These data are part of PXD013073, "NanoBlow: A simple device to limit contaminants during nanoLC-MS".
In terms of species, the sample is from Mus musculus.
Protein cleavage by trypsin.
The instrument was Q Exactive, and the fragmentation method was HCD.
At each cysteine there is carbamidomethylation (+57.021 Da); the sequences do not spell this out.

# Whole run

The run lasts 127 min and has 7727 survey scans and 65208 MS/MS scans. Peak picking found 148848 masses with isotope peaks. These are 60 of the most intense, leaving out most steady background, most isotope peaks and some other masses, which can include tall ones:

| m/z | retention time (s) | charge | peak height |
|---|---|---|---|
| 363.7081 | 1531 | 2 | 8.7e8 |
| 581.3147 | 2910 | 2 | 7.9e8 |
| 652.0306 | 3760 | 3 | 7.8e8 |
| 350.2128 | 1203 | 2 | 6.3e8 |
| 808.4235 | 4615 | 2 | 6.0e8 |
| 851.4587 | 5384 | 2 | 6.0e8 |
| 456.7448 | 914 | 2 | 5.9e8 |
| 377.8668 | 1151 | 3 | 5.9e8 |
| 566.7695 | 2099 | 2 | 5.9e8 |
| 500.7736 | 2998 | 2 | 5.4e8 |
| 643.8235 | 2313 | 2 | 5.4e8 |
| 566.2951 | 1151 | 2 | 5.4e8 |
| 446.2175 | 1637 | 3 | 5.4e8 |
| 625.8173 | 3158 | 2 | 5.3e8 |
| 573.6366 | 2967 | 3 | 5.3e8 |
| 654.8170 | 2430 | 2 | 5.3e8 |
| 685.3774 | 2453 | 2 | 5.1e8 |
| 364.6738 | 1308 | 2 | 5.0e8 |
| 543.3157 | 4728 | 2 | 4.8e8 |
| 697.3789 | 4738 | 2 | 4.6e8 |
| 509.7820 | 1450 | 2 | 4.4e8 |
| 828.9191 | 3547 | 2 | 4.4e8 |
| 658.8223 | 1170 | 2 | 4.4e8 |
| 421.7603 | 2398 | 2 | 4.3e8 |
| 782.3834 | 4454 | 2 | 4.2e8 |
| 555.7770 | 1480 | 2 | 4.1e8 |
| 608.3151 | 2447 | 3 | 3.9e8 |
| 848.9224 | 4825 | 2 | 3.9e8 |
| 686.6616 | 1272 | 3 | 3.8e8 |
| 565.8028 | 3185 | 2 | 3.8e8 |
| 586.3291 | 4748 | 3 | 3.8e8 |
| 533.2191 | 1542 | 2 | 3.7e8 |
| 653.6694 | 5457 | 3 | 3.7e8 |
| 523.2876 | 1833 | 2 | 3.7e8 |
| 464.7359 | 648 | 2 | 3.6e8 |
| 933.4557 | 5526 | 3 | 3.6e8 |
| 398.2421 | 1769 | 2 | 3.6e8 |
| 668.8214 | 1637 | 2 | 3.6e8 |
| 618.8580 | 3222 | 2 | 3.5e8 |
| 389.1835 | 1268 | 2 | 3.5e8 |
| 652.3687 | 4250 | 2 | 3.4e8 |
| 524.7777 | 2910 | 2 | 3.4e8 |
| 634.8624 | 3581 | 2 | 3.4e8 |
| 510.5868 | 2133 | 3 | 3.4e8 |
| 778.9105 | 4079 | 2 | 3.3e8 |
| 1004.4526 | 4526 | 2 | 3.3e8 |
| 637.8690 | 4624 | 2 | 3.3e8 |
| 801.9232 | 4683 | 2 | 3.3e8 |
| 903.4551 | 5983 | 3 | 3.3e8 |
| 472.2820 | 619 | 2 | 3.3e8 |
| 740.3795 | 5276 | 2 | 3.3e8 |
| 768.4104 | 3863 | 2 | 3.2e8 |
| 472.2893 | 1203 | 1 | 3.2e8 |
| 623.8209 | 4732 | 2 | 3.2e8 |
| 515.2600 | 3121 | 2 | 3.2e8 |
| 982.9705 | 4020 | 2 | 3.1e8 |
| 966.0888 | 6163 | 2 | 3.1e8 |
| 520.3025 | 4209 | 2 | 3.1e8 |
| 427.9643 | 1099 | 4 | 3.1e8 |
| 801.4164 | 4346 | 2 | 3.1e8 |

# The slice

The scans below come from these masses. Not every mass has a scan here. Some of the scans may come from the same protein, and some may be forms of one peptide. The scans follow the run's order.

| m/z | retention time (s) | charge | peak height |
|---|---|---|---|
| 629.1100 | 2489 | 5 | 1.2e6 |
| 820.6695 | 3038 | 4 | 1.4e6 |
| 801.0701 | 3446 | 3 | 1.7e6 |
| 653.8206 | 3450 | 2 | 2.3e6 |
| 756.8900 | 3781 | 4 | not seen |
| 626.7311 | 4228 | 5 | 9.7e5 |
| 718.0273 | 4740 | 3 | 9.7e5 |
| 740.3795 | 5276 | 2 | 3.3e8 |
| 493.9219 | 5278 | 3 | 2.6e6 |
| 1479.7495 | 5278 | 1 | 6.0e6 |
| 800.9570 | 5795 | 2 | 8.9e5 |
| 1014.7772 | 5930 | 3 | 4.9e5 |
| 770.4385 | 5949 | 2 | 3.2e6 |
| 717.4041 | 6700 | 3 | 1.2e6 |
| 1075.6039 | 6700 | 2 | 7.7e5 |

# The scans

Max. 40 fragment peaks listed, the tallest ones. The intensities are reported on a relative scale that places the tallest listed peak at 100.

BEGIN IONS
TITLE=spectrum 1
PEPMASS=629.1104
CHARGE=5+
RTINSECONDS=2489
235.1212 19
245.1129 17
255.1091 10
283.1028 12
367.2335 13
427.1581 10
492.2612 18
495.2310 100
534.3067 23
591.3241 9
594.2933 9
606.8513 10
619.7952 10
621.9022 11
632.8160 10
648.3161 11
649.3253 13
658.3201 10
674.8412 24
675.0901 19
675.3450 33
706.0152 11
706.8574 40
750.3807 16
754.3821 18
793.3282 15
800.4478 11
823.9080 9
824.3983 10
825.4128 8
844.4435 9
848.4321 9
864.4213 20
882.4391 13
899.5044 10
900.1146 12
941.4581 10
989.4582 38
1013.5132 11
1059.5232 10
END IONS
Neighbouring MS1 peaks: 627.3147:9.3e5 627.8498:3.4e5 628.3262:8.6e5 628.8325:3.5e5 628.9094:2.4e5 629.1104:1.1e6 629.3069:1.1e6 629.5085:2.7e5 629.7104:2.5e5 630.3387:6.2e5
Peptide call: EGGGGSPAYHLPHPHPHPPQHAQYVGPYR at M+1, 0.90
Protein: Serine/threonine-protein kinase BRSK1 (Brsk1, Q5RJI5)
Assignments:
- 492.26: y4
- 591.32: y5
- 754.38: y6
- 882.44: y7
- 658.32: y11 2+
- 706.86: y12 2+
- 823.91: y14 2+
- 989.46: b28 3+
- 283.10: b4-H2O
- 427.16: b6-H2O

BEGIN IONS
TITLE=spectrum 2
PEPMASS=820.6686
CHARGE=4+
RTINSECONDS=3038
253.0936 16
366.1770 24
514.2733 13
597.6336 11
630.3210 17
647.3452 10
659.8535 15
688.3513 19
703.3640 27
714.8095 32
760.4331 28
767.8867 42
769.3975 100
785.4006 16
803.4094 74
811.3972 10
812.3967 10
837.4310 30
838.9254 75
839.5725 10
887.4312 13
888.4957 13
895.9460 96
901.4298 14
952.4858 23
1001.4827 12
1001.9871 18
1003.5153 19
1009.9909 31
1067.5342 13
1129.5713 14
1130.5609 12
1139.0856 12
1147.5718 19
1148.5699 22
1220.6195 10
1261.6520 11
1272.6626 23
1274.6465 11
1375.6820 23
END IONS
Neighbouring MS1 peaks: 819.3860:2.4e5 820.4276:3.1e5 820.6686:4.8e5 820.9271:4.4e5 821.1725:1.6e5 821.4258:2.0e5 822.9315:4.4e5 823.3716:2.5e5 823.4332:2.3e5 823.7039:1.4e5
Peptide call: KIYQNIQDGSLDLNAAESGVQHKPSAPQGGR at M+1, 0.75; or KIYQNIQDGSLDLDAAESGVQHKPSAPQGGR, 0.15
Another sequence also explains some of the peaks.
Protein: Ras-related protein Rab-14 (Rab14, Q91V41), if the peptide is right
Assignments, assuming the first:
- 514.27: y5
- 769.40: y8
- 1261.65: y12
- 659.85: y13 2+
- 703.36: y14 2+
- 767.89: y15 2+
- 803.41: y16 2+
- 838.93: y17 2+
- 895.95: y18 2+
- 597.63: y18 3+
- 952.49: y19 2+
- 1009.99: y20 2+
- 647.35: b5
- 760.43: b6
- 888.50: b7
- 1003.52: b8
- 1147.57: b10
- 1375.68: b12
- 688.35: b12 2+
- 837.43: b15 2+
- 887.43: y18-NH3 2+
- 1001.48: y20-NH3 2+
- 630.32: b5-NH3
- 1129.57: b10-H2O
- 1130.56: b10-NH3
- 1001.99: y20-NH3 2+ M+1
- 1148.57: b10 M+1

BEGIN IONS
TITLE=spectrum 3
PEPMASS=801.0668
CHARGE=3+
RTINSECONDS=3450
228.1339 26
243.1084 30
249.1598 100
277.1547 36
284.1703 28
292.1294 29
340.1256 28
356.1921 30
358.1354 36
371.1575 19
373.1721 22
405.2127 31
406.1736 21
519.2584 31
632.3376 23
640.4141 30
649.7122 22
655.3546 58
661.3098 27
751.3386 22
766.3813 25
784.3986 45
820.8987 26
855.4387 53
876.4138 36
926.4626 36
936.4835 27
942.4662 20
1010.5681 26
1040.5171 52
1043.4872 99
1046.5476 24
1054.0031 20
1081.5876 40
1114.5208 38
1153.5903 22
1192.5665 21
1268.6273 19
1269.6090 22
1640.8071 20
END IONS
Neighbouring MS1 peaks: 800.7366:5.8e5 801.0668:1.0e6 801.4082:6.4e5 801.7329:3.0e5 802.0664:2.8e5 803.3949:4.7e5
Peptide call: IYQNIQDGSLDLNAAESGVQHK at M+1, 0.90
Assignments:
- 284.17: y2
- 655.35: y6
- 784.40: y7
- 855.44: y8
- 926.46: y9
- 1040.52: y10
- 1153.59: y11
- 1268.63: y12
- 1640.81: y16
- 820.90: y16 2+
- 277.15: b2
- 405.21: b3
- 519.26: b4
- 632.34: b5
- 766.38: y7-H2O
- 876.41: y17-NH3 2+
- 1054.00: y20-NH3 2+
- 249.16: a2
- 228.13: internal NI
- 243.11: internal QN
- 292.13: internal YQ
- 356.19: internal QNI
- 373.17: internal DGSL
- 406.17: internal YQN

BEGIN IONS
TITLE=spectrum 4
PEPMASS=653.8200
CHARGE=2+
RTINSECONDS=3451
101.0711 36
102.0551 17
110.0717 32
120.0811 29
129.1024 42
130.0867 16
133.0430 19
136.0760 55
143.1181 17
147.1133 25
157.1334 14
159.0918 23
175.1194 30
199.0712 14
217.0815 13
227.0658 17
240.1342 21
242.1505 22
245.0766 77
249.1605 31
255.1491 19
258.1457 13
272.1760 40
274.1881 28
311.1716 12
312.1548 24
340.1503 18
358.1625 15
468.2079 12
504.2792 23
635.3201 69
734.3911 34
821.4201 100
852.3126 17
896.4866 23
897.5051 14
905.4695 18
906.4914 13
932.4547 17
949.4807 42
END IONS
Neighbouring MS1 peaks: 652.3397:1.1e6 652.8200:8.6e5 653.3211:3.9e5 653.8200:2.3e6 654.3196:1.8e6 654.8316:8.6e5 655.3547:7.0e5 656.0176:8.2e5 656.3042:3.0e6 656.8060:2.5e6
Peptide call: EDIQSVMTEVR, 0.99
Protein: Coatomer subunit beta (Copb1, Q9JIF7)
Assignments:
- 175.12: y1
- 274.19: y2
- 504.28: y4
- 635.32: y5
- 734.39: y6
- 821.42: y7
- 949.48: y8
- 245.08: b2
- 358.16: b3
- 932.45: y8-NH3
- 227.07: b2-H2O
- 340.15: b3-H2O
- 468.21: b4-H2O
- 102.06: a1
- 217.08: a2
- 242.15: internal IQ
- 101.07: imm. Q

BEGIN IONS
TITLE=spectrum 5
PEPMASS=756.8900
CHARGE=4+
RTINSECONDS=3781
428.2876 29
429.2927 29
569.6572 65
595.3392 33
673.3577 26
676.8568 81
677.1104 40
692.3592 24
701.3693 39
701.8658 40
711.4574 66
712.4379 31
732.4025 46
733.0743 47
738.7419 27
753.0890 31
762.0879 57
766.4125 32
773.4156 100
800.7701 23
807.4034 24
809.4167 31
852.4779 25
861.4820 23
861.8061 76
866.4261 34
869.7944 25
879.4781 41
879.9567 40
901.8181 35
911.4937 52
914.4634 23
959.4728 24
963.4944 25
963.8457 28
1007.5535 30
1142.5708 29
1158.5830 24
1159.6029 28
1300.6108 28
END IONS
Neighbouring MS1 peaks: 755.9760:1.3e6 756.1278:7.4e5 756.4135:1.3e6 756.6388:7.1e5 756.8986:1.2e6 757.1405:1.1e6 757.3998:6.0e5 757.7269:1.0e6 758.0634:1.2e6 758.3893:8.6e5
Peptide call: RPTVESHHVSITGLQDCVQLNQYTLK at M+1, 0.20; or RPTVESHHVSITGLQ(+0.98)DCVQLNQYTLK, 0.10; or R(+0.98)PTVESHHVSITGLQDCVQLNQYTLK, 0.05
Protein: Calcium/calmodulin-dependent protein kinase kinase 2 (Camkk2, Q8C078), if the peptide is right
Assignments, assuming the first:
- 766.41: y6
- 879.48: y7
- 1007.55: y8
- 807.40: b7
- 701.37: b13 2+
- 959.47: b17 2+
- 861.48: y7-H2O
- 692.36: b13-H2O 2+
- 701.87: b13 2+ M+1

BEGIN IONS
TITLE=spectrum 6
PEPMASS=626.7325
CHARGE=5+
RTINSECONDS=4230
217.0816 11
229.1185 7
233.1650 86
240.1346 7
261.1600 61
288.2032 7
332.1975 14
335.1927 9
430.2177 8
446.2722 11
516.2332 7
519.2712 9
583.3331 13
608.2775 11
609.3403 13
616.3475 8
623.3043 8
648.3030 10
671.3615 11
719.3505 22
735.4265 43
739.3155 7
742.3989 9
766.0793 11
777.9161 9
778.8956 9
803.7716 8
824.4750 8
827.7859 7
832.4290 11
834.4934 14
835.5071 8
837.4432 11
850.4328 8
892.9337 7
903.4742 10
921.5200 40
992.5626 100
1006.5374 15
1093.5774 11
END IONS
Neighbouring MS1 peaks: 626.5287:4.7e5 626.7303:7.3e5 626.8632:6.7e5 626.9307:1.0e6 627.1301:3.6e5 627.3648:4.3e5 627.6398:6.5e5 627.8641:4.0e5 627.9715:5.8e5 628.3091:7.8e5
Peptide call: SIFGEDALANVSIEKPVHQGPDAAVTGHIR at M+1, 0.80; or SIFGEDALAN(+0.98)VSIEKPVHQGPDAAVTGHIR, 0.05
The 1 Da shift has two readings: isotope or deamidation.
Protein: Coatomer subunit beta (Copb1, Q9JIF7)
Assignments, assuming the first:
- 288.20: y2
- 583.33: y5
- 824.48: y8
- 1093.58: y11
- 777.92: y15 2+
- 1006.54: y19 2+
- 671.36: y19 3+
- 742.40: y21 3+
- 766.08: y22 3+
- 803.77: y23 3+
- 735.43: y7-H2O
- 778.90: b15-H2O 2+
- 519.27: internal PVHQG

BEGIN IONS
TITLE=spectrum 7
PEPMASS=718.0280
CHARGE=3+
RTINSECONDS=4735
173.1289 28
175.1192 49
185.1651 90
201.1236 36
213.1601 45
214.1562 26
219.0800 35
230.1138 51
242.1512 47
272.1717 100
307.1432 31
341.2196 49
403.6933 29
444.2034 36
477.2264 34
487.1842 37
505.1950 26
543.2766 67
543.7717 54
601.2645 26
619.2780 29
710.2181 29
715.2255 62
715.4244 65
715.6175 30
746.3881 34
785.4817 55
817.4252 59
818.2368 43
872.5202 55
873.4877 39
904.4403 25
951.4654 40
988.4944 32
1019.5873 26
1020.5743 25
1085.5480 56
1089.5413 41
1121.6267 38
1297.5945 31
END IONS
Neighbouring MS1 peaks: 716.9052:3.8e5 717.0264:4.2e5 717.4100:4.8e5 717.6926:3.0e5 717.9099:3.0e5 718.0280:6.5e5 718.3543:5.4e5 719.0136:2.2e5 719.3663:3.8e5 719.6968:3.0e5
Peptide call: GVFHMPHFIPPDCQSLLR at M+1, 0.90
Protein: Serine/threonine-protein kinase BRSK1 (Brsk1, Q5RJI5) (or a close relative)
Assignments:
- 175.12: y1
- 988.49: y8
- 1085.55: y9
- 543.28: y9 2+
- 403.69: b7 2+
- 477.23: b8 2+

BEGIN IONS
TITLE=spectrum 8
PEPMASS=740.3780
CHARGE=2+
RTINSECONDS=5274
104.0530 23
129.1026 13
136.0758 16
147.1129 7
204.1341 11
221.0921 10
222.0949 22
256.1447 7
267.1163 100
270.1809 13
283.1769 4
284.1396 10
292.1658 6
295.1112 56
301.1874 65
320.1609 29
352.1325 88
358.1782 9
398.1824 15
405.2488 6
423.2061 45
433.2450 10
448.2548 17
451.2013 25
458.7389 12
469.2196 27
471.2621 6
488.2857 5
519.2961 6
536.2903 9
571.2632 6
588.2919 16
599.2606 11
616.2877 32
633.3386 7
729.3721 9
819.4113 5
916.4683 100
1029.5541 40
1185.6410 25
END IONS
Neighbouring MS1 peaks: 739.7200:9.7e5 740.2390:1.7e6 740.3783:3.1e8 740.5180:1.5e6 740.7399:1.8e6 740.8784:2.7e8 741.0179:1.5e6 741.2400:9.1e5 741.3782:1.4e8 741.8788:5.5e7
Peptide call: MYGVLPWNAFPGK, 0.99
Protein: Myelin proteolipid protein (Plp1, P60202)
Assignments:
- 147.11: y1
- 204.13: y2
- 301.19: y3
- 448.25: y4
- 519.30: y5
- 633.34: y6
- 819.41: y7
- 916.47: y8
- 458.74: y8 2+
- 1029.55: y9
- 1185.64: y11
- 295.11: b2
- 352.13: b3
- 451.20: b4
- 129.10: y1-H2O
- 283.18: y3-H2O
- 267.12: a2
- 423.21: a4
- 221.09: internal YG
- 256.14: internal PW-CO
- 270.18: internal GVL
- 284.14: internal PW
- 320.16: internal YGV
- 398.18: internal PWN
- 433.25: internal YGVL
- 469.22: internal PWNA
- 616.29: internal PWNAF
- 104.05: imm. M
- 136.08: imm. Y

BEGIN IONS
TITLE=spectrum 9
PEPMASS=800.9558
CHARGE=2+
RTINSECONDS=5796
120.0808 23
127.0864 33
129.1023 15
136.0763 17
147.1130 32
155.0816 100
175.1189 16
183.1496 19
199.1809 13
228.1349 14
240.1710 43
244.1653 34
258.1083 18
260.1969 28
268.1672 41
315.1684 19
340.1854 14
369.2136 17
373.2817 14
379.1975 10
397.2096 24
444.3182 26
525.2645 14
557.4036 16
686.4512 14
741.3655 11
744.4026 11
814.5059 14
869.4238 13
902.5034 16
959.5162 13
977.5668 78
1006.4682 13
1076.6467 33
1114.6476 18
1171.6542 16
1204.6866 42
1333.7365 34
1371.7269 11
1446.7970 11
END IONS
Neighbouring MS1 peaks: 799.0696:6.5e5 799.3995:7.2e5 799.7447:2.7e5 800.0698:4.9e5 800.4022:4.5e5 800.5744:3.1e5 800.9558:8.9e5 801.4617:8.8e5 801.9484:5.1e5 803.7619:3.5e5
Peptide call: GPIEQVYQEIAILK, 0.99
Protein: Calcium/calmodulin-dependent protein kinase kinase 2 (Camkk2, Q8C078)
Assignments:
- 147.11: y1
- 260.20: y2
- 373.28: y3
- 444.32: y4
- 557.40: y5
- 686.45: y6
- 814.51: y7
- 977.57: y8
- 1076.65: y9
- 1204.69: y10
- 1333.74: y11
- 155.08: b2
- 268.17: b3
- 397.21: b4
- 525.26: b5
- 129.10: y1-H2O
- 379.20: b4-H2O
- 127.09: a2
- 240.17: a3
- 369.21: a4
- 228.13: internal QV
- 258.11: internal EQ
- 340.19: internal PIE
- 136.08: imm. Y

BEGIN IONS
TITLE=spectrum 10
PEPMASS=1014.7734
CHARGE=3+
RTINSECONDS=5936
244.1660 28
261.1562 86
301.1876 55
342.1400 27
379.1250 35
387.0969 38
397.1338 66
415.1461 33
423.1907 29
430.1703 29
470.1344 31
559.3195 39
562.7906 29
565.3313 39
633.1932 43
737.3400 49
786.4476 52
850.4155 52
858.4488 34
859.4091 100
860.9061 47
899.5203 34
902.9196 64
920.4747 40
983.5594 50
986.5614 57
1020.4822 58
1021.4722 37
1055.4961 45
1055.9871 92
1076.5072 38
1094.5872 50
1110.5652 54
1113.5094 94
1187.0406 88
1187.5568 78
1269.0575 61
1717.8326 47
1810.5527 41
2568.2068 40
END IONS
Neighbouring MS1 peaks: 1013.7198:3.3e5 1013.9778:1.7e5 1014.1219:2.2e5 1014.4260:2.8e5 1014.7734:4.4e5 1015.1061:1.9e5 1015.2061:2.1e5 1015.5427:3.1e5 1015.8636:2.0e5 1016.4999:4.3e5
Peptide call: EDCTYFDASFSPMN(+0.98)QHFLLFCEGPK at M+1, 0.45; or EDCTYFDASFSPMNQHFLLFCEGPK at M+2, 0.30; or EDCTYFDASFSPMNQ(+0.98)HFLLFCEGPK at M+1, 0.10
The 1 Da shift has two readings: isotope or deamidation.
Protein: Inactive dipeptidyl peptidase 10 (Dpp10, Q6NXK7)
Assignments, assuming the first:
- 244.17: y2
- 301.19: y3
- 737.34: y6
- 850.42: y7
- 1110.57: y9
- 1020.48: y17 2+
- 1055.99: y18 2+
- 1113.51: y19 2+
- 1187.04: y20 2+
- 387.10: b3-H2O

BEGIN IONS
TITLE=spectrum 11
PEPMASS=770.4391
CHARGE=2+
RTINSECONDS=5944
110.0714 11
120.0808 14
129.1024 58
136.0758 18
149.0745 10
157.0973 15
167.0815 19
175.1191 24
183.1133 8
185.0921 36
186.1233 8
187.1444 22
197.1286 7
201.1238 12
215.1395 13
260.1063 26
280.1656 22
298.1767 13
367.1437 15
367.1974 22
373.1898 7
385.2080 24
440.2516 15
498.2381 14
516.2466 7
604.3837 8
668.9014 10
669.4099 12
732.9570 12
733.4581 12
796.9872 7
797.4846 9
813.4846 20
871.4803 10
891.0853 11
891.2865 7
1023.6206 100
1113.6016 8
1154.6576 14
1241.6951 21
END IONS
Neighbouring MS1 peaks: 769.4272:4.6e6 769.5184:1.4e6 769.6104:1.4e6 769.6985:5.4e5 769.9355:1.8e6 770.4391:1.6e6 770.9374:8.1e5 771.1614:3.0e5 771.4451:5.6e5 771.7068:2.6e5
Peptide call: no peptide assigned

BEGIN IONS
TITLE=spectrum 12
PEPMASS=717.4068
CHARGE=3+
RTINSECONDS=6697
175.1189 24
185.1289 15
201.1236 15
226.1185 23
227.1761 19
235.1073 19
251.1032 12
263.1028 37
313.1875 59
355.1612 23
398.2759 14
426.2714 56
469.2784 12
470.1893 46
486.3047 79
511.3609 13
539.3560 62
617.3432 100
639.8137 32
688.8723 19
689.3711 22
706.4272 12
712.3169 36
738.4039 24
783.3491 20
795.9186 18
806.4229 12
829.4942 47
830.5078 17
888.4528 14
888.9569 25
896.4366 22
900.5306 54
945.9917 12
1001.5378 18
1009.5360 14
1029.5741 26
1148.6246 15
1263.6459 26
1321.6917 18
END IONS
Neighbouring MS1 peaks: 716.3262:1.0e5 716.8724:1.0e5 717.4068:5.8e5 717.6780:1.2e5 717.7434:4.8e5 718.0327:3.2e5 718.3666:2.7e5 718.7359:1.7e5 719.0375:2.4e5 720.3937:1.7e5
Peptide call: IAQLLPQEDLEALVMPTLR, 0.99
Protein: Serine/threonine-protein phosphatase 2A 65 kDa regulatory subunit A alpha isoform (Ppp2r1a, Q76MZ3)
Assignments:
- 175.12: y1
- 486.30: y4
- 617.34: y5
- 829.49: y7
- 900.53: y8
- 1029.57: y9
- 806.42: y14 2+
- 185.13: b2
- 313.19: b3
- 426.27: b4
- 539.36: b5
- 1321.69: b12
- 469.28: y4-NH3
- 398.28: a4
- 511.36: a5
- 226.12: internal PQ
- 227.18: internal LL
- 355.16: internal PQE
- 470.19: internal PQED
- 712.32: internal PQEDLE

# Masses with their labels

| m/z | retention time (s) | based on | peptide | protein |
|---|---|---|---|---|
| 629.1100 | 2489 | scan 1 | EGGGGSPAYHLPHPHPHPPQHAQYVGPYR at M+1 | Brsk1 |
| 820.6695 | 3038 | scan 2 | KIYQNIQDGSLDLNAAESGVQHKPSAPQGGR at M+1 (uncertain) | Rab14, if the peptide is right |
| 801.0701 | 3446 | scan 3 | IYQNIQDGSLDLNAAESGVQHK at M+1 | - |
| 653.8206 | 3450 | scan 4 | EDIQSVMTEVR | Copb1 |
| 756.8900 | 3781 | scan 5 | RPTVESHHVSITGLQDCVQLNQYTLK at M+1 (only a guess) | Camkk2, if the peptide is right |
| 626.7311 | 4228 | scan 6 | SIFGEDALANVSIEKPVHQGPDAAVTGHIR at M+1 (uncertain) | Copb1 |
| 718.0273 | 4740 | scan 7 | GVFHMPHFIPPDCQSLLR at M+1 | Brsk1 (or a close relative) |
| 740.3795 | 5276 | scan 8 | MYGVLPWNAFPGK | Plp1 |
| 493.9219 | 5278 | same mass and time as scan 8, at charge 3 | MYGVLPWNAFPGK | Plp1 |
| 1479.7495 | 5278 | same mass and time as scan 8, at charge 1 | MYGVLPWNAFPGK | Plp1 |
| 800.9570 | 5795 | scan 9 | GPIEQVYQEIAILK | Camkk2 |
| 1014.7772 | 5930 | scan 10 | EDCTYFDASFSPMN(+0.98)QHFLLFCEGPK at M+1 (uncertain) | Dpp10 |
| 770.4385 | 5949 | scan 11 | unknown | - |
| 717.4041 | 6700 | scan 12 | IAQLLPQEDLEALVMPTLR | Ppp2r1a |
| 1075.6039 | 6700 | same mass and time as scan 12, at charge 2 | IAQLLPQEDLEALVMPTLR | Ppp2r1a |

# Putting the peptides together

- Scans 1 and 7: 2 peptides of Serine/threonine-protein kinase BRSK1 (Brsk1, Q5RJI5). These scans cover residues 7-35 and 246-263 of its 778 residues. 1 of the peptides could also come from a close relative.
- Scans 4 and 6: 2 peptides of Coatomer subunit beta (Copb1, Q9JIF7). These scans cover residues 470-480 and 899-928 of its 953 residues.